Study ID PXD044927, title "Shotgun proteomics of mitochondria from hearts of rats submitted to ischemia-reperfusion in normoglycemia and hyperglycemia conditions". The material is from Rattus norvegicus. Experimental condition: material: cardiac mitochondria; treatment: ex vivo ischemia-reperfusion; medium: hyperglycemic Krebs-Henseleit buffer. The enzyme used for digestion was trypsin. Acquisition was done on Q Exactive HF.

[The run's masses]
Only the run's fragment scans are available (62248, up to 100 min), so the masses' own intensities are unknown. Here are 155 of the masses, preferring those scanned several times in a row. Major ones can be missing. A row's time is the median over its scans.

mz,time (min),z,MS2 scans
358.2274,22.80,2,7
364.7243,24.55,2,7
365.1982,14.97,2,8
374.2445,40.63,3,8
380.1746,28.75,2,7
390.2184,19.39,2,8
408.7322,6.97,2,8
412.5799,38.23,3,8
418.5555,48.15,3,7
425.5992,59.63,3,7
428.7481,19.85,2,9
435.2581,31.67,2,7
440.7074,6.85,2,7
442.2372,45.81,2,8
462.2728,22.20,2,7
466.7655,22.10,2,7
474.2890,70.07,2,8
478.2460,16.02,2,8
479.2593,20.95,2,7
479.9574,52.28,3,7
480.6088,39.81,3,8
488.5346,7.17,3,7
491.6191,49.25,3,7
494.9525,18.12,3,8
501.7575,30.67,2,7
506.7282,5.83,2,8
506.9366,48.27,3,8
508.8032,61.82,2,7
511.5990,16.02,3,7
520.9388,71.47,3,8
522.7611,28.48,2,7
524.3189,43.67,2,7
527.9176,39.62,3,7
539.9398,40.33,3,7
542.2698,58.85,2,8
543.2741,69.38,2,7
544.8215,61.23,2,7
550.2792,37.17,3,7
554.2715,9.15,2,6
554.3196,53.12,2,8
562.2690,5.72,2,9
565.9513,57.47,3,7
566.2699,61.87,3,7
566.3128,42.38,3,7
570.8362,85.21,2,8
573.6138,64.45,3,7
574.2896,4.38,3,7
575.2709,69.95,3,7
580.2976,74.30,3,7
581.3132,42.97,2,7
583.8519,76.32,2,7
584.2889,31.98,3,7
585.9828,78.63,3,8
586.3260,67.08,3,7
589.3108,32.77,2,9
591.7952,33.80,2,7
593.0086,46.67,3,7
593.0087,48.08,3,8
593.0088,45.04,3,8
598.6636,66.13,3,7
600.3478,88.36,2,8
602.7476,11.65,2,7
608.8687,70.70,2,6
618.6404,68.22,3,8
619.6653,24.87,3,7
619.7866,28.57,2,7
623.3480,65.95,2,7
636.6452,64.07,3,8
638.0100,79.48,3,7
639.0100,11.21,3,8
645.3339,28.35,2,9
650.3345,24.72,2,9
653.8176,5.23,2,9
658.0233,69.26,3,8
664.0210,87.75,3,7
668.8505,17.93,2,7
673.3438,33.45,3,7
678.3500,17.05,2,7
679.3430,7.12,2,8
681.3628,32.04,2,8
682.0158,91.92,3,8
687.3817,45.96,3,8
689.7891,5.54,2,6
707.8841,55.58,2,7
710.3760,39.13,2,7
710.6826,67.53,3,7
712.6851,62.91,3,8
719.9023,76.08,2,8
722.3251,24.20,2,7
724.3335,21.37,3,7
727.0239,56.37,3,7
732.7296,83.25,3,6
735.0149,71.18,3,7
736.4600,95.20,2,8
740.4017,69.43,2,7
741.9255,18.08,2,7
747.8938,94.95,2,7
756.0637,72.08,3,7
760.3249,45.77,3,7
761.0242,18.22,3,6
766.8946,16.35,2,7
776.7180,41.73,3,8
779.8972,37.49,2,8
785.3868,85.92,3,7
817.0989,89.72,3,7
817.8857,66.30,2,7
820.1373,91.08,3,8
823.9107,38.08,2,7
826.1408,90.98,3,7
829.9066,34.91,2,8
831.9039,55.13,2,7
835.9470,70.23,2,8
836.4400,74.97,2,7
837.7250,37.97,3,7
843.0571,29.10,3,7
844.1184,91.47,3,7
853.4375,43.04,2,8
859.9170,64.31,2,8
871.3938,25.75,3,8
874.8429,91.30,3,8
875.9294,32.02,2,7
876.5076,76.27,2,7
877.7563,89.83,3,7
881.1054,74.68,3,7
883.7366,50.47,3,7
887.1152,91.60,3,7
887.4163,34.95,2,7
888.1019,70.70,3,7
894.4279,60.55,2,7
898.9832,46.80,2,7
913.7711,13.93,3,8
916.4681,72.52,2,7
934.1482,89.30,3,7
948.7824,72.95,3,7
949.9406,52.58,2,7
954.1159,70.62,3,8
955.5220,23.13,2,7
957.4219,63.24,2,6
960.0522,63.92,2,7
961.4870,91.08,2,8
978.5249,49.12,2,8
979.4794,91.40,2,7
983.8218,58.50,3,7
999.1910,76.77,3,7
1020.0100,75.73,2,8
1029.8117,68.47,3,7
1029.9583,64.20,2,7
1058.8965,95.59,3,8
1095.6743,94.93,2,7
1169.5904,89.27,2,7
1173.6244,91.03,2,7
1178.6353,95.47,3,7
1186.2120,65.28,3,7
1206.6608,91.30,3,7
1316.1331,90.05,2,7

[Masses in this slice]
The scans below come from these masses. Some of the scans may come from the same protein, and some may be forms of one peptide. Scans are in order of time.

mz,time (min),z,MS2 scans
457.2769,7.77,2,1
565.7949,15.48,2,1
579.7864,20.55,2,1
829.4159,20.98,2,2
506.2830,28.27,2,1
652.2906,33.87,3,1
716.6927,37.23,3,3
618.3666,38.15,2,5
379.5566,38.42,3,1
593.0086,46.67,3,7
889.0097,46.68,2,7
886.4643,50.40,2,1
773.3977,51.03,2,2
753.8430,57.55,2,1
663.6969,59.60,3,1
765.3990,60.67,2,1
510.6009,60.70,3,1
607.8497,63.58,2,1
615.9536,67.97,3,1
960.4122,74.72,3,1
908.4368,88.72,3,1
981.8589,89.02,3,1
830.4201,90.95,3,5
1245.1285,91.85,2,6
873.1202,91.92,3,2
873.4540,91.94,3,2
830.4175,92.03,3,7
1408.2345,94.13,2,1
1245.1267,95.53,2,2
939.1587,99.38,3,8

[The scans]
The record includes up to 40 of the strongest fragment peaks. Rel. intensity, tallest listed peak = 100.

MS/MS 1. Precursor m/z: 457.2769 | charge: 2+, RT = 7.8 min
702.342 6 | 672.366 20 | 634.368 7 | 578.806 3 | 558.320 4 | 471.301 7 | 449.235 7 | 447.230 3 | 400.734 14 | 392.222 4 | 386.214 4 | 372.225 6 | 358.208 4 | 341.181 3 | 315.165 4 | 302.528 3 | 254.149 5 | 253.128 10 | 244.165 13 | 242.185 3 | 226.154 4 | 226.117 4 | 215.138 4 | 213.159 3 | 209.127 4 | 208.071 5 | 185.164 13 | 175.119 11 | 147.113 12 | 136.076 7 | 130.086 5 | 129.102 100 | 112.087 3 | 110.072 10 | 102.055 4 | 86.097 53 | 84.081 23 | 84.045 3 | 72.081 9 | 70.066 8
Putative IDs:
* IKNSLNPK: 0.99
Protein: Copine 3 (Cpne3, D3ZLA3)
Interpreted peaks: 70.07 [P immonium] | 84.08 [K-NH3 immonium] | 86.10 [L/I immonium] | 129.10 [y1-H2O] | 130.09 [y1-NH3] | 147.11 [y1] | 226.15 [y2-H2O] | 242.19 [b2] | 244.17 [y2] | 315.17 [internal NSL] | 341.18 [y3-NH3] | 358.21 [y3] | 392.22 [y7-NH3++] | 400.73 [y7++] | 558.32 [y5] | 672.37 [y6]

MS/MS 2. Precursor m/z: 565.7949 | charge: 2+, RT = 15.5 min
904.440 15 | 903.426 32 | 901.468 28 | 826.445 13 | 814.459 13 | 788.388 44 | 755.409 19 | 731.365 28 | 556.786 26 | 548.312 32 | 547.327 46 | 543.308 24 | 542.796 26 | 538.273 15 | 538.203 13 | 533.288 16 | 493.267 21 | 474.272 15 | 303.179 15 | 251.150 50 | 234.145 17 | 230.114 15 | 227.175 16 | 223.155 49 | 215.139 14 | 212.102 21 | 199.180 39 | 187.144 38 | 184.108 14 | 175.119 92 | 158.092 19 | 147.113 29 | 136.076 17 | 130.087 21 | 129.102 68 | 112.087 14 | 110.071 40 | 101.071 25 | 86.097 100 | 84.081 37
Putative IDs:
* QTLGPTTEQR: 0.99
Protein: Alanine--tRNA ligase, mitochondrial (Aars2, D3ZX08)
Interpreted peaks: 86.10 [L/I immonium] | 101.07 [a1] | 112.09 [R-NH3 immonium] | 158.09 [y1-NH3] | 175.12 [y1] | 212.10 [b2-H2O] | 230.11 [b2] | 303.18 [y2] | 556.79 [precursor-H2O++] | 731.37 [y6] | 788.39 [y7] | 901.47 [y8]

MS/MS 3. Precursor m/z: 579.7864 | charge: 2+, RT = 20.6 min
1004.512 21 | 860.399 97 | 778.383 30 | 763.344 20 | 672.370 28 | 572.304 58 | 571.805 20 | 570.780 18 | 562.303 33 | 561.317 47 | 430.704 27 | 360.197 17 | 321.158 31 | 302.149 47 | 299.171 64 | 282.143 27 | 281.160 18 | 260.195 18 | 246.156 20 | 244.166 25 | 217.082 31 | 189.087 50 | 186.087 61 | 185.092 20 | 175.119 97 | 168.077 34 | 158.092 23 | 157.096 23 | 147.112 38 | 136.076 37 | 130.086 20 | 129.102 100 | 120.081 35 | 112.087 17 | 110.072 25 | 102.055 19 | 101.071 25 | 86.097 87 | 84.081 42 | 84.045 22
Putative IDs:
* QGIPTTDDSPK: 0.99
Protein: Alanine--tRNA ligase, mitochondrial (Aars2, D3ZX08)
Interpreted peaks: 84.05 [Q-NH3 immonium] | 84.08 [K-NH3 immonium] | 86.10 [L/I immonium] | 101.07 [a1] | 129.10 [y1-H2O] | 130.09 [y1-NH3] | 147.11 [y1] | 158.09 [a2] | 168.08 [b2-H2O] | 186.09 [b2] | 244.17 [y2] | 281.16 [b3-H2O] | 282.14 [b3-NH3] | 299.17 [b3] | 430.70 [y8++] | 570.78 [precursor-H2O++] | 763.34 [y7] | 860.40 [y8]

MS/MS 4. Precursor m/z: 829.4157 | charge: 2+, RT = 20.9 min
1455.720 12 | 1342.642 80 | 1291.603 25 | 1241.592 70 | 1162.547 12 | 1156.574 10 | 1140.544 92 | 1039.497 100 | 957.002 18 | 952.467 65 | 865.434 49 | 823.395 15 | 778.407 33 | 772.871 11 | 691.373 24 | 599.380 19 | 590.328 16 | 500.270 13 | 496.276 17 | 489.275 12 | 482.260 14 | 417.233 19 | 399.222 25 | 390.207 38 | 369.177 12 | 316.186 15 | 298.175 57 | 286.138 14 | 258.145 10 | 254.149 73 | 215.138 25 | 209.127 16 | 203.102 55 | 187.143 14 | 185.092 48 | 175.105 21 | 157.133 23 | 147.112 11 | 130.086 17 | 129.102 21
Putative IDs:
* TTITTTSSSSTTVGSAR: 0.99
Protein: Myeloid-associated differentiation marker (Myadm, Q6VBQ5)
Interpreted peaks: 175.11 [a2] | 185.09 [b2-H2O] | 187.14 [internal TI-CO] | 203.10 [b2] | 215.14 [internal TI] | 258.15 [internal TVG] | 298.18 [b3-H2O] | 316.19 [b3] | 390.21 [y4] | 399.22 [b4-H2O] | 417.23 [b4] | 489.28 [y5] | 500.27 [b5-H2O] | 590.33 [y6] | 691.37 [y7] | 778.41 [y8] | 865.43 [y9] | 952.47 [y10] | 1039.50 [y11] | 1140.54 [y12] | 1241.59 [y13] | 1342.64 [y14] | 1455.72 [y15]

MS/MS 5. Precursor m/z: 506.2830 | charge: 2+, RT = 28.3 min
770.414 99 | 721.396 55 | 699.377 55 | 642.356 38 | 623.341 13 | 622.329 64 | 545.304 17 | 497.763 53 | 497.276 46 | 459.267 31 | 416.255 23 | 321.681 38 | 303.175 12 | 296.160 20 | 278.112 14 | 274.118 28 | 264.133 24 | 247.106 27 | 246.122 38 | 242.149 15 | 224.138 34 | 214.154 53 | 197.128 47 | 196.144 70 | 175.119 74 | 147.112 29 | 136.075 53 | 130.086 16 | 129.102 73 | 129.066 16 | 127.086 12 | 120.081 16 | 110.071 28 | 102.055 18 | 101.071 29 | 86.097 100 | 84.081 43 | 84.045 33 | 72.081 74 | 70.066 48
Putative IDs:
* QLAGPELQR: 0.99
Protein: Peptide deformylase (Pdf, F1LVY9)
Interpreted peaks: 70.07 [P immonium] | 84.05 [E-H2O immonium] | 86.10 [L/I immonium] | 101.07 [a1] | 102.06 [E immonium] | 129.07 [internal AG] | 175.12 [y1] | 214.15 [a2] | 224.14 [b2-H2O] | 242.15 [b2] | 296.16 [b3-NH3] | 303.18 [y2] | 321.68 [y5++] | 497.28 [precursor-H2O++] | 545.30 [y4] | 642.36 [y5] | 699.38 [y6] | 770.41 [y7]

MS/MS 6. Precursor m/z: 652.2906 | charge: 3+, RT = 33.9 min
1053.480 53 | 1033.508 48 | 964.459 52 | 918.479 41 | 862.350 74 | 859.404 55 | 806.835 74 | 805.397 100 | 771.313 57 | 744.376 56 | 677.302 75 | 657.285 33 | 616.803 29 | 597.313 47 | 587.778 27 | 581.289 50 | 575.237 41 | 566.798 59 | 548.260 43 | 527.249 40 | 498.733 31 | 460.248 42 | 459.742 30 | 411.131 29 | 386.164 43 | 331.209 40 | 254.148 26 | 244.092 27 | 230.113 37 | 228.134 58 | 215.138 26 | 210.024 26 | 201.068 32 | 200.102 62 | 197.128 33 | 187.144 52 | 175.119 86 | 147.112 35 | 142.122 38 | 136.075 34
Putative IDs:
* LTQAC(nem)MEGHDFHEGVR: 0.99
Protein: 3-hydroxyisobutyryl-CoA hydrolase, mitochondrial (Hibch, Q5XIE6)
Interpreted peaks: 175.12 [y1] | 187.14 [a2] | 197.13 [b2-H2O] | 200.10 [internal QA] | 215.14 [b2] | 230.11 [internal TQ] | 331.21 [y3] | 460.25 [y4] | 498.73 [y8++] | 527.25 [y9++] | 597.31 [y5] | 657.29 [y11++] | 744.38 [y6] | 771.31 [y12++] | 806.84 [y13++] | 859.40 [y7] | 862.35 [y14-NH3++] | 1053.48 [y9]

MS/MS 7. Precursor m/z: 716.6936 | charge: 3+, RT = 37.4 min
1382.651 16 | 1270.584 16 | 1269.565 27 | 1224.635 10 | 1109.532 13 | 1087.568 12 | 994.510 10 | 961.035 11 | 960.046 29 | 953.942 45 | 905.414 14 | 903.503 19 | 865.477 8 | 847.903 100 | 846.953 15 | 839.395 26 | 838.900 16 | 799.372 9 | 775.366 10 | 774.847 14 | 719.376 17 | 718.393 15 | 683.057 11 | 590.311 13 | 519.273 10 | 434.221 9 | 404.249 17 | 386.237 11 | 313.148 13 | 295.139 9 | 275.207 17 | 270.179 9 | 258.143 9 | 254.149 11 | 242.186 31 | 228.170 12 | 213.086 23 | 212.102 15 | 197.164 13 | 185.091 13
Putative IDs: no reliable match

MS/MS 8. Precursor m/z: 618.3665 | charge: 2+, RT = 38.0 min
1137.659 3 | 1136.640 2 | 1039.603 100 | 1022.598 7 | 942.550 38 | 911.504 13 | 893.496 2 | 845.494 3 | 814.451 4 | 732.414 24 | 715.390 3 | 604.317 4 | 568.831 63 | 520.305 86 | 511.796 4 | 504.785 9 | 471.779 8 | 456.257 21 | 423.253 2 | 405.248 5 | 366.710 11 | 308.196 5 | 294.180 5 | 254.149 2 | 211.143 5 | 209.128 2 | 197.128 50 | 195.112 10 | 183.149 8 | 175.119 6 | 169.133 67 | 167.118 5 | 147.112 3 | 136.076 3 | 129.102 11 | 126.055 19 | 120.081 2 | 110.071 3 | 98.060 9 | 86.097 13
Putative IDs:
* VPPPLPQFGRK: 0.99
Protein: Creatine kinase S-type, mitochondrial (Ckmt2, P09605)
Interpreted peaks: 86.10 [L/I immonium] | 120.08 [F immonium] | 129.10 [y1-H2O] | 147.11 [y1] | 167.12 [internal PP-CO] | 169.13 [a2] | 183.15 [internal PL-CO] | 195.11 [internal PP] | 197.13 [b2] | 211.14 [internal PL] | 294.18 [b3] | 308.20 [internal PPL] | 366.71 [y6++] | 405.25 [internal PPPL] | 423.25 [y7++] | 471.78 [y8++] | 511.80 [y9-NH3++] | 520.31 [y9++] | 568.83 [y10++] | 715.39 [y6-NH3] | 732.41 [y6] | 845.49 [y7] | 942.55 [y8] | 1039.60 [y9]

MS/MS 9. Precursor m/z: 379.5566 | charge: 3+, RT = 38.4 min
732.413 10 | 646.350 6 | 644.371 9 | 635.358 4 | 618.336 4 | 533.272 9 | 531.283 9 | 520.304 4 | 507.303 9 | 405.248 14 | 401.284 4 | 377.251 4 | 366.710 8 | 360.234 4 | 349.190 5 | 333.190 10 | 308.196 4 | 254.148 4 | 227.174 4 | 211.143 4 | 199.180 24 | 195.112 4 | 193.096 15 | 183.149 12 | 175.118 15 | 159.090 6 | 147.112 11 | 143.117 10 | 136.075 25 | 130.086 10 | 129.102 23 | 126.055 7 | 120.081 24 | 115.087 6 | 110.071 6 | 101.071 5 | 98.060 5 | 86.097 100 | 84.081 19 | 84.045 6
Compared with scan 8, this peptide measures about 99.07 Da lighter. The peaks in common include that scan's y1, y6, y6++ and y9++. Moved by the same mass: that scan's b3 to 195.11 (b2 here).
Putative IDs:
* PPPLPQFGRK: 0.99
Protein: Creatine kinase S-type, mitochondrial (Ckmt2, P09605)
Interpreted peaks: 84.05 [Q-NH3 immonium] | 84.08 [K-NH3 immonium] | 86.10 [L/I immonium] | 101.07 [Q immonium] | 120.08 [F immonium] | 129.10 [y1-H2O] | 130.09 [y1-NH3] | 147.11 [y1] | 183.15 [internal PL-CO] | 195.11 [b2] | 211.14 [internal PL] | 308.20 [internal PPL] | 360.23 [y3] | 366.71 [y6++] | 377.25 [a4] | 405.25 [b4] | 507.30 [y4] | 520.30 [y9++] | 618.34 [y5-NH3] | 635.36 [y5] | 732.41 [y6]

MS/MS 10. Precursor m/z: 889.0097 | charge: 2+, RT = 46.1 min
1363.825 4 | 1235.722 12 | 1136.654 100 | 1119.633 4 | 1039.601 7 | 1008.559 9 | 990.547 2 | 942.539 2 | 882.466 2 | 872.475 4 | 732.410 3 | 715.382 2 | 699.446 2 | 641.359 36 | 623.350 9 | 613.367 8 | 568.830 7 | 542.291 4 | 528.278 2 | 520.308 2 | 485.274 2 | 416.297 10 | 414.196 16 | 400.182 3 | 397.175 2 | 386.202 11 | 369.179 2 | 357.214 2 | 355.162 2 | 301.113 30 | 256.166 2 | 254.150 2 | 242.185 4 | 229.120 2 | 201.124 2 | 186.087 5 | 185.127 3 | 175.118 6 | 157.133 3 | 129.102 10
Relative to scan 8, the neutral mass is about 541.29 Da heavier. The peaks in common include scan 8's y6, y9, y9++ and y10++.
Putative IDs:
* GQDIKVPPPLPQFGRK: 0.99
Protein: Creatine kinase S-type, mitochondrial (Ckmt2, P09605)
Interpreted peaks: 129.10 [y1-H2O] | 186.09 [b2] | 242.19 [internal IK] | 301.11 [b3] | 357.21 [internal DIK] | 386.20 [a4] | 397.18 [b4-NH3] | 414.20 [b4] | 485.27 [internal QDIK] | 520.31 [y9++] | 542.29 [b5] | 568.83 [y10++] | 613.37 [a6] | 623.35 [b6-H2O] | 641.36 [b6] | 715.38 [y6-NH3] | 732.41 [y6] | 1039.60 [y9] | 1119.63 [y10-NH3] | 1136.65 [y10] | 1235.72 [y11] | 1363.83 [y12]

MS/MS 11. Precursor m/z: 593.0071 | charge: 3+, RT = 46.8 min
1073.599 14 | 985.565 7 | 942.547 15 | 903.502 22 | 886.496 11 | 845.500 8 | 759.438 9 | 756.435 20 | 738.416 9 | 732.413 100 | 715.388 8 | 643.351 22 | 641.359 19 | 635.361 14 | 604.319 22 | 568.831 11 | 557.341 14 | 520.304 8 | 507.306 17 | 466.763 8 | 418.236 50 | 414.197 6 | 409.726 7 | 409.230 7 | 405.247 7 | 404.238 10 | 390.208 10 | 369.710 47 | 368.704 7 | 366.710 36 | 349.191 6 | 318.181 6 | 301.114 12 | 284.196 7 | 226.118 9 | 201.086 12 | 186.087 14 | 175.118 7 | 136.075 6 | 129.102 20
The same neutral mass as scan 10, in a different charge state. Recurring here: scan 10's b2, b3, b4, b6, y6, y9++ and y10++.
Putative IDs:
* GQDIKVPPPLPQFGRK: 0.99
Protein: Creatine kinase S-type, mitochondrial (Ckmt2, P09605)
Interpreted peaks: 129.10 [y1-H2O] | 186.09 [b2] | 226.12 [internal PQ] | 301.11 [b3] | 318.18 [y5++] | 366.71 [y6++] | 369.71 [b7++] | 405.25 [internal PPPL] | 409.23 [b8-H2O++] | 409.73 [b8-NH3++] | 414.20 [b4] | 418.24 [b8++] | 466.76 [b9++] | 507.31 [y4] | 520.30 [y9++] | 568.83 [y10++] | 635.36 [y5] | 641.36 [b6] | 715.39 [y6-NH3] | 732.41 [y6] | 738.42 [b7] | 845.50 [y7] | 942.55 [y8]

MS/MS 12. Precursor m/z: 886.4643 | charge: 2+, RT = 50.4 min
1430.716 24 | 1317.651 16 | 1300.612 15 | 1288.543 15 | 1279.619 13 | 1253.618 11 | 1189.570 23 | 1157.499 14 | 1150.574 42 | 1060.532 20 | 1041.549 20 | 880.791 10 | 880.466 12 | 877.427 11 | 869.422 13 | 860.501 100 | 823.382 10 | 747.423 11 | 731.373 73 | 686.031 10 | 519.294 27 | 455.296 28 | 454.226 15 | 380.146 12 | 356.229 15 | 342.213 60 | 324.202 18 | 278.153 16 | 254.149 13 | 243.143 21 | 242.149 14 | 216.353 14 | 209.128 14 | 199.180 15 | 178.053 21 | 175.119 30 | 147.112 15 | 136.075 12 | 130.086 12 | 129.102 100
Putative IDs:
* GGKVLQEDTLPDLQMK: 0.99
Protein: Basigin (Bsg, P26453)
Interpreted peaks: 129.10 [y1-H2O] | 130.09 [y1-NH3] | 147.11 [y1] | 242.15 [internal LQ] | 243.14 [b3] | 278.15 [y2] | 324.20 [b4-H2O] | 342.21 [b4] | 454.23 [internal PDLQ] | 455.30 [b5] | 519.29 [y4] | 731.37 [y6] | 1041.55 [b10] | 1060.53 [y9] | 1189.57 [y10] | 1253.62 [b12] | 1300.61 [y11-NH3] | 1430.72 [y12]

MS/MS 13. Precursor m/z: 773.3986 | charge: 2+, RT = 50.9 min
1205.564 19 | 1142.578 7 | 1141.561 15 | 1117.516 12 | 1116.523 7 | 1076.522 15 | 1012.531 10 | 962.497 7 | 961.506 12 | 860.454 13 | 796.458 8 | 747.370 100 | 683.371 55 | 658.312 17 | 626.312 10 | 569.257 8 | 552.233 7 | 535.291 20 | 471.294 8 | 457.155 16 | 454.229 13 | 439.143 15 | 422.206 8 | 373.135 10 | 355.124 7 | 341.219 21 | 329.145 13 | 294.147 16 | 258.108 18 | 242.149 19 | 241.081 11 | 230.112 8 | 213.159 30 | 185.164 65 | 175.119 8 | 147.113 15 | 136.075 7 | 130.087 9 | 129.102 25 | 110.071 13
Putative IDs:
* VLQEDTLPDLQM(ox)K: 0.99
Protein: Basigin (Bsg, P26453)
Interpreted peaks: 129.10 [y1-H2O] | 130.09 [y1-NH3] | 147.11 [y1] | 185.16 [a2] | 213.16 [b2] | 230.11 [internal QE-CO] | 242.15 [internal LQ] | 258.11 [internal QE] | 294.15 [y2] | 341.22 [b3] | 355.12 [internal QED-H2O] | 373.14 [internal QED] | 422.21 [y3] | 454.23 [internal PDLQ] | 471.29 [y4-CH4SO] | 535.29 [y4] | 658.31 [y11-H2O++] | 683.37 [y6-CH4SO] | 747.37 [y6] | 796.46 [y7-CH4SO] | 860.45 [y7] | 961.51 [y8] | 1012.53 [y9-CH4SO] | 1076.52 [y9] | 1205.56 [y10]

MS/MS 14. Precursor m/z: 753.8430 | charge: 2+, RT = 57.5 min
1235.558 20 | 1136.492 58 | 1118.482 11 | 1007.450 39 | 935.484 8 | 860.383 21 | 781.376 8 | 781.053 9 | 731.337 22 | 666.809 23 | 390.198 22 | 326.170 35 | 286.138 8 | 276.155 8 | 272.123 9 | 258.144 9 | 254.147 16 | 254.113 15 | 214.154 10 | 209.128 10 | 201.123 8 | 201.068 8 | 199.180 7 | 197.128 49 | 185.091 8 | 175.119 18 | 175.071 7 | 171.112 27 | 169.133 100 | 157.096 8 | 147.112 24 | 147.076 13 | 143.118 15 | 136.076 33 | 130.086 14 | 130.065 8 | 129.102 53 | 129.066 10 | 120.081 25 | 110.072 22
Putative IDs:
* SSPVEFEC(nem)INEK: 0.99
Protein: Copine 3 (Cpne3, D3ZLA3)
Interpreted peaks: 120.08 [F immonium] | 129.10 [y1-H2O] | 130.09 [y1-NH3] | 147.08 [a2] | 147.11 [y1] | 157.10 [internal SP-CO] | 169.13 [internal PV-CO] | 175.07 [b2] | 185.09 [internal SP] | 197.13 [internal PV] | 254.11 [b3-H2O] | 258.14 [y2-H2O] | 272.12 [b3] | 276.16 [y2] | 326.17 [internal PVE] | 390.20 [y3] | 666.81 [y10++] | 731.34 [y5] | 860.38 [y6] | 1007.45 [y7] | 1118.48 [y8-H2O] | 1136.49 [y8] | 1235.56 [y9]

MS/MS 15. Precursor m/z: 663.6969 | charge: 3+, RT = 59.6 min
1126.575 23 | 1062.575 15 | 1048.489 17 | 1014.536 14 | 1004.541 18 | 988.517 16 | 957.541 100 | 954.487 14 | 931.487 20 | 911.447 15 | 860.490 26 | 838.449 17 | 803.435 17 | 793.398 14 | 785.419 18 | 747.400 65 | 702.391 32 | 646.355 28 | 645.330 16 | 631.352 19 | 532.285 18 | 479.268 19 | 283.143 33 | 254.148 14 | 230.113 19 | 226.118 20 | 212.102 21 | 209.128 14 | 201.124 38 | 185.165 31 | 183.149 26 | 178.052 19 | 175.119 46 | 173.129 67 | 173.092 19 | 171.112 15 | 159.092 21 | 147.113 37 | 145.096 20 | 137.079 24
Putative IDs:
* LRFDVATQTPLTTEQLR: 0.99
Protein: Alanine--tRNA ligase, mitochondrial (Aars2, D3ZX08)
Interpreted peaks: 145.10 [internal AT-CO] | 171.11 [internal VA] | 173.09 [internal AT] | 175.12 [y1] | 212.10 [internal TQ-H2O] | 230.11 [internal TQ] | 479.27 [y8++] | 532.29 [b4] | 631.35 [b5] | 646.36 [y5] | 702.39 [b6] | 747.40 [y6] | 785.42 [b7-H2O] | 803.44 [b7] | 860.49 [y7] | 931.49 [b8] | 957.54 [y8] | 1014.54 [b9-H2O]

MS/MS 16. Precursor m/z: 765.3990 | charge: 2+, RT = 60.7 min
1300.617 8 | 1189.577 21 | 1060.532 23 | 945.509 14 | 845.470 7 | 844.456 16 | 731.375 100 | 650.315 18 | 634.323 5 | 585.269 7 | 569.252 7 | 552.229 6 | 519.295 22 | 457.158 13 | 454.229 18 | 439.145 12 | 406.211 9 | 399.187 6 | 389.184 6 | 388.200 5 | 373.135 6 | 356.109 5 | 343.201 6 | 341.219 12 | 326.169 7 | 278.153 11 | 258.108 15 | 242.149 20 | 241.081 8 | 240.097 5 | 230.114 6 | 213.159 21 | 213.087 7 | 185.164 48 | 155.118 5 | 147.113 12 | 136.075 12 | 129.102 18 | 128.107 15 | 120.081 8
Against scan 13, this peptide measures about 16.00 Da lighter. Recurring here: scan 13's b2, b3 and y1. Shifted by that mass: scan 13's y2 to 278.15, y3 to 406.21, y4 to 519.30, y6 to 731.38, y7 to 844.46.
Putative IDs:
* VLQEDTLPDLQMK: 0.99
Protein: Basigin (Bsg, P26453)
Interpreted peaks: 129.10 [y1-H2O] | 147.11 [y1] | 185.16 [a2] | 213.09 [internal PD] | 213.16 [b2] | 230.11 [internal QE-CO] | 240.10 [internal QE-H2O] | 242.15 [internal LQ] | 258.11 [internal QE] | 278.15 [y2] | 326.17 [internal LPD] | 341.22 [b3] | 373.14 [internal QED] | 388.20 [y3-H2O] | 389.18 [y3-NH3] | 406.21 [y3] | 454.23 [internal PDLQ] | 519.30 [y4] | 585.27 [internal PDLQM] | 634.32 [y5] | 650.32 [y11-H2O++] | 731.38 [y6] | 844.46 [y7] | 945.51 [y8] | 1060.53 [y9] | 1189.58 [y10] | 1300.62 [y11-NH3]

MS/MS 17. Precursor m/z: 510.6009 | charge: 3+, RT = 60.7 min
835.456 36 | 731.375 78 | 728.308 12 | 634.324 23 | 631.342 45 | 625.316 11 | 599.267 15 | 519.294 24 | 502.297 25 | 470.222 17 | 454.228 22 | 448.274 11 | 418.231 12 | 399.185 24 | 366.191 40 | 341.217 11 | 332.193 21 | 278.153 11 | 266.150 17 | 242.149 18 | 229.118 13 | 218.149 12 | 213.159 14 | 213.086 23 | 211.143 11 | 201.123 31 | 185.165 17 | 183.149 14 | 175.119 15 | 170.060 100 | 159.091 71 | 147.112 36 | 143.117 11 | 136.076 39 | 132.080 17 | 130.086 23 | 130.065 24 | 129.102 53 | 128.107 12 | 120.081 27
Same neutral mass as scan 16, in a different charge state and at about the same time. Shared peaks include that scan's b2, b3, y1, y2, y4, y5 and y6.
Putative IDs:
* VLQEDTLPDLQMK: 0.99
Protein: Basigin (Bsg, P26453)
Interpreted peaks: 129.10 [y1-H2O] | 130.09 [y1-NH3] | 147.11 [y1] | 185.17 [a2] | 213.16 [b2] | 278.15 [y2] | 341.22 [b3] | 366.19 [y6++] | 454.23 [internal PDLQ] | 519.29 [y4] | 634.32 [y5] | 731.38 [y6]

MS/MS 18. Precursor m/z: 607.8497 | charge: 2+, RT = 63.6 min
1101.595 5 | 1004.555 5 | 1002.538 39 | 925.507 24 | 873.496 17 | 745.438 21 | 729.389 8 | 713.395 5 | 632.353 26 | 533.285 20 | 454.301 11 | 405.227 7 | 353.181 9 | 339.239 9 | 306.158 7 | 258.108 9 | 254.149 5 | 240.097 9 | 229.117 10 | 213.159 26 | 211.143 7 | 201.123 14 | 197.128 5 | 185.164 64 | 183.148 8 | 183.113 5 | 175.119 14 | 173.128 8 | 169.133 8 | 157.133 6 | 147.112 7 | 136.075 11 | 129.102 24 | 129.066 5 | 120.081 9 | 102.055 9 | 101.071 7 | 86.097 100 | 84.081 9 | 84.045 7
Putative IDs:
* LVEQLVQVMR: 0.99
Protein: Peptide deformylase (Pdf, F1LVY9)
Interpreted peaks: 84.05 [E-H2O immonium] | 86.10 [L/I immonium] | 101.07 [Q immonium] | 102.06 [E immonium] | 175.12 [y1] | 185.16 [a2] | 201.12 [internal VE-CO] | 213.16 [b2] | 229.12 [internal VE] | 240.10 [internal EQ-H2O] | 258.11 [internal EQ] | 306.16 [y2] | 405.23 [y3] | 533.29 [y4] | 632.35 [y5] | 745.44 [y6] | 873.50 [y7] | 1002.54 [y8]

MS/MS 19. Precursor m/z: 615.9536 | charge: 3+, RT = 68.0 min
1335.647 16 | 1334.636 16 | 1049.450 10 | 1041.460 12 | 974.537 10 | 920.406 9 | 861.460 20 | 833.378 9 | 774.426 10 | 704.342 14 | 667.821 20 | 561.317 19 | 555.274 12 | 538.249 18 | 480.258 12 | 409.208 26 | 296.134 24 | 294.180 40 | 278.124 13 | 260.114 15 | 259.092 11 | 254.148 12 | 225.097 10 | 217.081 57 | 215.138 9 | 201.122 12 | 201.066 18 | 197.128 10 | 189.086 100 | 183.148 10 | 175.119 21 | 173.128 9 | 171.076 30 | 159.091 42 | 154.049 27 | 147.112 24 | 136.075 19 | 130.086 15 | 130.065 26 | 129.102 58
Putative IDs:
* SEASHPPVDEW(diox)VWFK: 0.85
Protein: Basigin (Bsg, P26453)
Interpreted peaks: 129.10 [y1-H2O] | 130.09 [y1-NH3] | 147.11 [y1] | 159.09 [W immonium] | 189.09 [a2] | 197.13 [internal PV] | 217.08 [b2] | 225.10 [internal SH] | 278.12 [internal ASH-H2O] | 294.18 [y2] | 296.13 [internal ASH] | 409.21 [internal PPVD] | 480.26 [y3] | 538.25 [internal PPVDE] | 561.32 [y4-H2O] | 667.82 [y10++] | 920.41 [b9] | 1041.46 [y7] | 1049.45 [b10] | 1334.64 [y10] | 1335.65 [y10 isotope]

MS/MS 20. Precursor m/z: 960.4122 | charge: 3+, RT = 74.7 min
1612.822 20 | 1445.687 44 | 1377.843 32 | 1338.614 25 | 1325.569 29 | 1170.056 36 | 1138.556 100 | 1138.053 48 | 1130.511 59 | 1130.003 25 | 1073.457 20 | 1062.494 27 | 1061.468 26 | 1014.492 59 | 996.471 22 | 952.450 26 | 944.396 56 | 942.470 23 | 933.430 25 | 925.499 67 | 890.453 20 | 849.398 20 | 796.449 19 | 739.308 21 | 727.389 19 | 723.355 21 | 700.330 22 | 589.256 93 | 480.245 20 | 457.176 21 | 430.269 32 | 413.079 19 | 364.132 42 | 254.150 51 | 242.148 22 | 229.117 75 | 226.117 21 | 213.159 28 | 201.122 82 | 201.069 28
Putative IDs:
* VEC(nem)YDYDNDGSHDLIGTFQTTMTK picked at isotope +1: 0.90
Protein: Copine 3 (Cpne3, D3ZLA3)
Interpreted peaks: 201.12 [a2] | 229.12 [b2] | 457.18 [b3] | 480.25 [y4] | 933.43 [y17++] | 996.47 [y9-H2O] | 1014.49 [y9] | 1130.00 [y20++] | 1130.51 [y20++ isotope] | 1325.57 [y22++]

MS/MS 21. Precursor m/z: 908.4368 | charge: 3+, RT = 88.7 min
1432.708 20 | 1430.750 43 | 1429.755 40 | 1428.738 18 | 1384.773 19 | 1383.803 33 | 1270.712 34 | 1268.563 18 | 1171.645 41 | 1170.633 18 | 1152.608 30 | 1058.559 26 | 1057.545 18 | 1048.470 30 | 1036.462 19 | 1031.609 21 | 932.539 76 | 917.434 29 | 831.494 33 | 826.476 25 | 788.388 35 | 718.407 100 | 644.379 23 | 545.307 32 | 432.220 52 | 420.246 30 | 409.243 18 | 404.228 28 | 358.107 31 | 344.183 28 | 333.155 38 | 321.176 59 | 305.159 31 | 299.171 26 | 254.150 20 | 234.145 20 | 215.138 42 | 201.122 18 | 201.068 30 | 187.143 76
Putative IDs:
* TIELSDDDFLGEC(nem)EVTLGQIVSSK: 0.90
Protein: Copine 3 (Cpne3, D3ZLA3)
Interpreted peaks: 187.14 [a2] | 215.14 [b2] | 234.15 [y2] | 299.17 [internal LGQ] | 321.18 [y3] | 344.18 [b3] | 420.25 [y4] | 718.41 [y7] | 831.49 [y8] | 932.54 [y9] | 1031.61 [y10]

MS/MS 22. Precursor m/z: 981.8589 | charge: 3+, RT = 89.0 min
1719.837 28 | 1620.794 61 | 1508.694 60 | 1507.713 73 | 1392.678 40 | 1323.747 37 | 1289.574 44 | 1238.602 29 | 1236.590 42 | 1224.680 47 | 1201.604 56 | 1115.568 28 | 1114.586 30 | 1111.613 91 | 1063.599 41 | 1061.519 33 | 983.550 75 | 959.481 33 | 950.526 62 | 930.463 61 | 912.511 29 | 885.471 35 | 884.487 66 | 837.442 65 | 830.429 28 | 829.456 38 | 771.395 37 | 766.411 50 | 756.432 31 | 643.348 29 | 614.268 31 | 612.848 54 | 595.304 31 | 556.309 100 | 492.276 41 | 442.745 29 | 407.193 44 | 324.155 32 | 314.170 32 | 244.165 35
Putative IDs:
* IGRSEVELVQIVIDGVNYLVDC(nem)EKK: 0.90
Protein: Creatine kinase S-type, mitochondrial (Ckmt2, P09605)
Interpreted peaks: 442.75 [b8++] | 492.28 [b9++] | 556.31 [b10++] | 612.85 [b11++] | 771.40 [b7] | 884.49 [b8] | 959.48 [y7] | 983.55 [b9] | 1111.61 [b10] | 1224.68 [b11] | 1236.59 [y9] | 1323.75 [b12] | 1392.68 [y11] | 1507.71 [y12] | 1620.79 [y13] | 1719.84 [y14]

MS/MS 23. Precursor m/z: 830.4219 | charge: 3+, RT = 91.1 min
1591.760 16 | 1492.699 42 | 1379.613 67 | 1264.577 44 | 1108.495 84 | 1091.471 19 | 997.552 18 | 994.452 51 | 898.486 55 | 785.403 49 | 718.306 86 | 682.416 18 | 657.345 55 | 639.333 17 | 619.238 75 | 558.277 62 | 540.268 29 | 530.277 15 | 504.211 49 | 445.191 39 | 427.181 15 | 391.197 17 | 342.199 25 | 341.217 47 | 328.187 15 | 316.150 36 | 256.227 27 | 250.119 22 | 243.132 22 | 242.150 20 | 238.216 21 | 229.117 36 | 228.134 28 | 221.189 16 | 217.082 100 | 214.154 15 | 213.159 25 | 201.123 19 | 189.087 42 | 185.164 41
Putative IDs:
* SEVELVQIVIDGVNYLVDC(nem)EK: 0.99
Protein: Creatine kinase S-type, mitochondrial (Ckmt2, P09605)
Interpreted peaks: 185.16 [internal LV-CO] | 189.09 [a2] | 201.12 [internal EV-CO] | 213.16 [internal LV] | 214.15 [internal QI-CO] | 217.08 [b2] | 228.13 [internal VQ] | 229.12 [internal EV] | 242.15 [internal QI] | 243.13 [internal EL] | 316.15 [b3] | 328.19 [internal VID] | 341.22 [internal LVQ] | 342.20 [internal VEL] | 391.20 [internal NYL] | 427.18 [b4-H2O] | 445.19 [b4] | 504.21 [y3] | 540.27 [b5-H2O] | 558.28 [b5] | 619.24 [y4] | 639.33 [b6-H2O] | 657.35 [b6] | 718.31 [y5] | 785.40 [b7] | 898.49 [b8] | 994.45 [y7] | 997.55 [b9] | 1091.47 [y8-NH3] | 1108.50 [y8] | 1264.58 [y10] | 1379.61 [y11] | 1492.70 [y12] | 1591.76 [y13]

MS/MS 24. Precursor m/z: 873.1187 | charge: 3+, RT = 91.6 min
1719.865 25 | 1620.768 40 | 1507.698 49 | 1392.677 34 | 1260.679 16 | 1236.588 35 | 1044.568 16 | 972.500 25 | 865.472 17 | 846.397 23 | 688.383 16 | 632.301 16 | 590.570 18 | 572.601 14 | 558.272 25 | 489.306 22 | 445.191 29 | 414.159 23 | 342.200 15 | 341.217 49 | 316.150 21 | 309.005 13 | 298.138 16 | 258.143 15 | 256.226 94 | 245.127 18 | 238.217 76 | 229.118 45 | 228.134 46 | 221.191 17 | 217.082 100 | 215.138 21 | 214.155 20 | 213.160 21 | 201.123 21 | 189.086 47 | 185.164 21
Relative to scan 23, this peptide measures about 128.09 Da heavier. Recurring here: that scan's b2, b3, b4 and b5. Shifted by that mass: scan 23's y3 to 632.30 (y4 here), y5 to 846.40 (y6 here), y8 to 1236.59 (y9 here), y10 to 1392.68 (y11 here), y11 to 1507.70 (y12 here).
Putative IDs:
* SEVELVQIVIDGVNYLVDC(nem)EKK: 0.99
Protein: Creatine kinase S-type, mitochondrial (Ckmt2, P09605)
Interpreted peaks: 185.16 [internal LV-CO] | 189.09 [a2] | 201.12 [internal EV-CO] | 213.16 [internal LV] | 217.08 [b2] | 228.13 [internal VQ] | 229.12 [internal EV] | 258.14 [internal EK] | 298.14 [b3-H2O] | 316.15 [b3] | 341.22 [internal LVQ] | 342.20 [internal VEL] | 445.19 [b4] | 558.27 [b5] | 632.30 [y4] | 846.40 [y6] | 972.50 [y16-NH3++] | 1236.59 [y9] | 1392.68 [y11] | 1507.70 [y12] | 1620.77 [y13] | 1719.87 [y14]

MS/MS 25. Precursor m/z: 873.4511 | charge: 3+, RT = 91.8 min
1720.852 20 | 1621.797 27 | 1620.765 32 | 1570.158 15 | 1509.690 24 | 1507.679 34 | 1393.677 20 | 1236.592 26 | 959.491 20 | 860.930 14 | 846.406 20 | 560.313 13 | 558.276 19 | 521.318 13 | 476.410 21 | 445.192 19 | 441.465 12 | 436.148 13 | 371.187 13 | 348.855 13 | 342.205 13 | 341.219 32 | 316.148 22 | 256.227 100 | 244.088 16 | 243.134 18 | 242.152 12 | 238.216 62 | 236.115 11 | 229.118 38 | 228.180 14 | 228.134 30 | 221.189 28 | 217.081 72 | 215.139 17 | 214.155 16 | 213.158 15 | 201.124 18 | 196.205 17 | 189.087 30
Putative IDs:
* SEVELVQIVIDGVN(deam)YLVDC(nem)EKK: 0.40
Protein: Creatine kinase S-type, mitochondrial (Ckmt2, P09605), if the peptide is right
Interpreted peaks: 189.09 [a2] | 217.08 [b2] | 316.15 [b3] | 341.22 [internal LVQ] | 342.21 [internal VEL] | 445.19 [b4] | 558.28 [b5] | 846.41 [y6] | 860.93 [y14++] | 959.49 [y7] | 1236.59 [b21++] | 1393.68 [y11] | 1621.80 [y13] | 1720.85 [y14]

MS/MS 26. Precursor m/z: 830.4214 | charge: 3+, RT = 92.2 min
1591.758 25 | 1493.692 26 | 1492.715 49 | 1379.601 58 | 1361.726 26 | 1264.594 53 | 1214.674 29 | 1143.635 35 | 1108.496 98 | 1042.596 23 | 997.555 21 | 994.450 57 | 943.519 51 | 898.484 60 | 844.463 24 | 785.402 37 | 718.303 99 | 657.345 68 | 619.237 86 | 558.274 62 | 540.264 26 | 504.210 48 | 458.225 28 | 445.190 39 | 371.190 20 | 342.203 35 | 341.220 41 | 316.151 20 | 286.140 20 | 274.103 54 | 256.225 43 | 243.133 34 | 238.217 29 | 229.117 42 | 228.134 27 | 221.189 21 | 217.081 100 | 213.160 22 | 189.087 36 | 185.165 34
The same precursor as scan 23. The peaks in common include scan 23's y3, y4, y5, y7, y8, y10, y11 and y13.
Putative IDs:
* SEVELVQIVIDGVNYLVDC(nem)EK: 0.99
Protein: Creatine kinase S-type, mitochondrial (Ckmt2, P09605)
Interpreted peaks: 185.17 [internal LV-CO] | 189.09 [a2] | 213.16 [internal LV] | 217.08 [b2] | 228.13 [internal VQ] | 229.12 [internal EV] | 243.13 [internal EL] | 286.14 [internal IDG] | 316.15 [b3] | 341.22 [internal LVQ] | 342.20 [internal VEL] | 445.19 [b4] | 504.21 [y3] | 540.26 [b5-H2O] | 558.27 [b5] | 619.24 [y4] | 657.35 [b6] | 718.30 [y5] | 785.40 [b7] | 898.48 [b8] | 994.45 [y7] | 997.56 [b9] | 1108.50 [y8] | 1264.59 [y10] | 1379.60 [y11] | 1591.76 [y13]

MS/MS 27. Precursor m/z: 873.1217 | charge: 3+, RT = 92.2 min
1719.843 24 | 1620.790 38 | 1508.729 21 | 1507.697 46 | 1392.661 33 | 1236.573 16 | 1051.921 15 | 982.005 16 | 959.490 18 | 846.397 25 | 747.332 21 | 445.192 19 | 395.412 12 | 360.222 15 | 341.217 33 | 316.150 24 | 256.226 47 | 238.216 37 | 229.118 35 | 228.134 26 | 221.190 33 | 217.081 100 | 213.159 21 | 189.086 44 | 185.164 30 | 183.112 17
The same precursor as scan 24. Recurring here: that scan's b3, b4, y6, y9, y11, y12, y13 and y14.
Putative IDs:
* SEVELVQIVIDGVNYLVDC(nem)EKK: 0.99
Protein: Creatine kinase S-type, mitochondrial (Ckmt2, P09605)
Interpreted peaks: 185.16 [internal LV-CO] | 189.09 [a2] | 213.16 [internal LV] | 217.08 [b2] | 228.13 [internal VQ] | 229.12 [internal EV] | 316.15 [b3] | 341.22 [internal LVQ] | 445.19 [b4] | 747.33 [y5] | 846.40 [y6] | 959.49 [y7] | 1236.57 [y9] | 1392.66 [y11] | 1507.70 [y12] | 1620.79 [y13] | 1719.84 [y14]

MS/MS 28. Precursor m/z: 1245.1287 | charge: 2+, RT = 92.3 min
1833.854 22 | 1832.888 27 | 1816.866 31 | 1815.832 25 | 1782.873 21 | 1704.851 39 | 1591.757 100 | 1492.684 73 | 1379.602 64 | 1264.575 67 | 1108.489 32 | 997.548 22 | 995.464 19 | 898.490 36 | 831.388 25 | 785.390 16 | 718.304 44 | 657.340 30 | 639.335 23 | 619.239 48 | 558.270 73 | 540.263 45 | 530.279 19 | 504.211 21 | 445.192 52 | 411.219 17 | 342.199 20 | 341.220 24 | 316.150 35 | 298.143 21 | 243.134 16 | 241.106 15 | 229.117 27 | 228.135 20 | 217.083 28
The same neutral mass as scan 26, at another charge and at about the same time. The peaks in common include that scan's b9, y3, y4, y5, y8, y10, y11 and y13.
Putative IDs:
* SEVELVQIVIDGVNYLVDC(nem)EK: 0.99
Protein: Creatine kinase S-type, mitochondrial (Ckmt2, P09605)
Interpreted peaks: 217.08 [b2] | 228.14 [internal VQ] | 229.12 [internal EV] | 243.13 [internal EL] | 298.14 [b3-H2O] | 316.15 [b3] | 342.20 [internal VEL] | 445.19 [b4] | 504.21 [y3] | 530.28 [a5] | 540.26 [b5-H2O] | 558.27 [b5] | 619.24 [y4] | 639.34 [b6-H2O] | 657.34 [b6] | 718.30 [y5] | 785.39 [b7] | 831.39 [y6] | 898.49 [b8] | 997.55 [b9] | 1108.49 [y8] | 1264.58 [y10] | 1379.60 [y11] | 1492.68 [y12] | 1591.76 [y13] | 1704.85 [y14] | 1832.89 [y15]

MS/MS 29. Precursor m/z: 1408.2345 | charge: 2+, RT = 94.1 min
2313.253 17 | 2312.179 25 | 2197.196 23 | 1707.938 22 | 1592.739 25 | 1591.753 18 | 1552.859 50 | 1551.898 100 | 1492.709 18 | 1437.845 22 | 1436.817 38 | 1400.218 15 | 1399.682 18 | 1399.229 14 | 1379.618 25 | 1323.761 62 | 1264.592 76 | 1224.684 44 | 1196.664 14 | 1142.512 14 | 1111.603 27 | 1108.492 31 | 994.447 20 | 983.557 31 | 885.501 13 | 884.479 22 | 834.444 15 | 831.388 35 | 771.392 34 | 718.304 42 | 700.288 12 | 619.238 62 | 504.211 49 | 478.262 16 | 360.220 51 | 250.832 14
Compared with scan 22, this peptide measures about 128.10 Da lighter. Shared peaks include scan 22's b7, b8, b9, b10, b11 and b12. Moved by the same mass: scan 22's y7 to 831.39 (y6 here), y9 to 1108.49 (y8 here), y11 to 1264.59 (y10 here), y12 to 1379.62 (y11 here), y13 to 1492.71 (y12 here).
Putative IDs:
* IGRSEVELVQIVIDGVNYLVDC(nem)EK: 0.99
Protein: Creatine kinase S-type, mitochondrial (Ckmt2, P09605)
Interpreted peaks: 504.21 [y3] | 619.24 [y4] | 700.29 [y5-H2O] | 718.30 [y5] | 771.39 [b7] | 831.39 [y6] | 884.48 [b8] | 983.56 [b9] | 994.45 [y7] | 1108.49 [y8] | 1111.60 [b10] | 1224.68 [b11] | 1264.59 [y10] | 1323.76 [b12] | 1379.62 [y11] | 1399.23 [precursor-H2O++] | 1492.71 [y12] | 1551.90 [b14] | 1591.75 [y13] | 1707.94 [b16] | 2197.20 [b20]

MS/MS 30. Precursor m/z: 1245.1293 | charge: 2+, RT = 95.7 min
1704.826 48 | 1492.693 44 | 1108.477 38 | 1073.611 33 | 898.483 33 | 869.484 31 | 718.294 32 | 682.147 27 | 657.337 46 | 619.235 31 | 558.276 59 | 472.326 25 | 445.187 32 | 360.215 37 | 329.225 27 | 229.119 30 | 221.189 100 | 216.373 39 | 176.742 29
Same neutral mass as scan 23, in a different charge state, but 5 min later. Shared peaks include scan 23's b4, b5, b6, b8, y4, y5, y8 and y12.
Putative IDs:
* SEVELVQIVIDGVNYLVDC(nem)EK: 0.90
Protein: Creatine kinase S-type, mitochondrial (Ckmt2, P09605)
Interpreted peaks: 445.19 [b4] | 558.28 [b5] | 619.24 [y4] | 657.34 [b6] | 718.29 [y5] | 898.48 [b8] | 1108.48 [y8] | 1492.69 [y12] | 1704.83 [y14]

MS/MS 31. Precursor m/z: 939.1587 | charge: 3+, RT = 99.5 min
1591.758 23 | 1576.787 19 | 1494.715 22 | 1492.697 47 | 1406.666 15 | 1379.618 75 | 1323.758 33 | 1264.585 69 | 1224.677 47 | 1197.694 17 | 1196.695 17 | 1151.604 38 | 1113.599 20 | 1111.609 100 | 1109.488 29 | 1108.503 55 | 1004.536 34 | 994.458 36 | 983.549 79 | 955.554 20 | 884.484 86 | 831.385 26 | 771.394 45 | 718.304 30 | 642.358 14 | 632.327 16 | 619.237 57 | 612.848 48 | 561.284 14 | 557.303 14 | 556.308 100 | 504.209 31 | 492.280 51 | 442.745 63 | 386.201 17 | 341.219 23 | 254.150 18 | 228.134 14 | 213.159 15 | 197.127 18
The same neutral mass as scan 29, at another charge, but 5 min later. The peaks in common include scan 29's y5, y6, y7, y8, y10, y11, y12 and y13.
Putative IDs:
* IGRSEVELVQIVIDGVNYLVDC(nem)EK: 0.99
Protein: Creatine kinase S-type, mitochondrial (Ckmt2, P09605)
Interpreted peaks: 213.16 [internal LV] | 228.13 [internal VQ] | 341.22 [internal LVQ] | 386.20 [b7++] | 442.75 [b8++] | 492.28 [b9++] | 504.21 [y3] | 556.31 [b10++] | 612.85 [b11++] | 619.24 [y4] | 642.36 [b6] | 718.30 [y5] | 771.39 [b7] | 831.39 [y6] | 884.48 [b8] | 955.55 [a9] | 983.55 [b9] | 994.46 [y7] | 1108.50 [y8] | 1111.61 [b10] | 1196.70 [a11] | 1197.69 [a11 isotope] | 1224.68 [b11] | 1264.59 [y10] | 1323.76 [b12] | 1379.62 [y11] | 1492.70 [y12] | 1591.76 [y13]

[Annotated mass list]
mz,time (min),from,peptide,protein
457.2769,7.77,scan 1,IKNSLNPK,Cpne3
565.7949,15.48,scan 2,QTLGPTTEQR,Aars2
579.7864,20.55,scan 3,QGIPTTDDSPK,Aars2
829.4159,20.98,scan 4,TTITTTSSSSTTVGSAR,Myadm
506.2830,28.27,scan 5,QLAGPELQR,Pdf
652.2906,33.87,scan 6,LTQAC(nem)MEGHDFHEGVR,Hibch
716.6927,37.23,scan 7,unassigned,-
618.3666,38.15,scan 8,VPPPLPQFGRK,Ckmt2
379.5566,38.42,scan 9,PPPLPQFGRK,Ckmt2
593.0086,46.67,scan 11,GQDIKVPPPLPQFGRK,Ckmt2
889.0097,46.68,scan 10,GQDIKVPPPLPQFGRK,Ckmt2
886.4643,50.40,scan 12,GGKVLQEDTLPDLQMK,Bsg
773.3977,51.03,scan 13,VLQEDTLPDLQM(ox)K,Bsg
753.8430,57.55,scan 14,SSPVEFEC(nem)INEK,Cpne3
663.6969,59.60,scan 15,LRFDVATQTPLTTEQLR,Aars2
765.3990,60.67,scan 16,VLQEDTLPDLQMK,Bsg
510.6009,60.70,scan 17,VLQEDTLPDLQMK,Bsg
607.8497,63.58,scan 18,LVEQLVQVMR,Pdf
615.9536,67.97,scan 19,SEASHPPVDEW(diox)VWFK,Bsg
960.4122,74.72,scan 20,VEC(nem)YDYDNDGSHDLIGTFQTTMTK picked at isotope +1,Cpne3
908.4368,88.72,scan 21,TIELSDDDFLGEC(nem)EVTLGQIVSSK,Cpne3
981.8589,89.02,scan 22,IGRSEVELVQIVIDGVNYLVDC(nem)EKK,Ckmt2
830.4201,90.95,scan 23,SEVELVQIVIDGVNYLVDC(nem)EK,Ckmt2
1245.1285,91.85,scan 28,SEVELVQIVIDGVNYLVDC(nem)EK,Ckmt2
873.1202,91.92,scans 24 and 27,SEVELVQIVIDGVNYLVDC(nem)EKK,Ckmt2
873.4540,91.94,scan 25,SEVELVQIVIDGVN(deam)YLVDC(nem)EKK (only a guess),"Ckmt2, if the peptide is right"
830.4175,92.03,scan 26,SEVELVQIVIDGVNYLVDC(nem)EK,Ckmt2
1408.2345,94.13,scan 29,IGRSEVELVQIVIDGVNYLVDC(nem)EK,Ckmt2
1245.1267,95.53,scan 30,SEVELVQIVIDGVNYLVDC(nem)EK,Ckmt2
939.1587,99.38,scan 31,IGRSEVELVQIVIDGVNYLVDC(nem)EK,Ckmt2

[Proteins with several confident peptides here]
- Scans 1, 14, 20 and 21: 4 peptides of Copine 3 (Cpne3, D3ZLA3). These scans cover residues 146-153, 181-204, 307-330 and 337-348 of its 628 residues.
- Scans 2, 3 and 15: 3 peptides of Alanine--tRNA ligase, mitochondrial (Aars2, D3ZX08). These scans cover residues 505-515, 644-653 and 662-678 of its 985 residues.
- Scans 5 and 18: 2 peptides of Peptide deformylase (Pdf, F1LVY9). These scans cover residues 74-92 of its 231 residues.
- Scans 8, 9, 10, 11, 22, 23, 24, 26, 27, 28, 29, 30 and 31: 7 peptides of Creatine kinase S-type, mitochondrial (Ckmt2, P09605). These scans cover residues 376-400 and 404-419 of its 419 residues. Scan 25 may belong here too.
- Scans 12, 13, 16, 17 and 19: 3 peptides of Basigin (Bsg, P26453). These scans cover residues 174-189 and 244-258 of its 388 residues.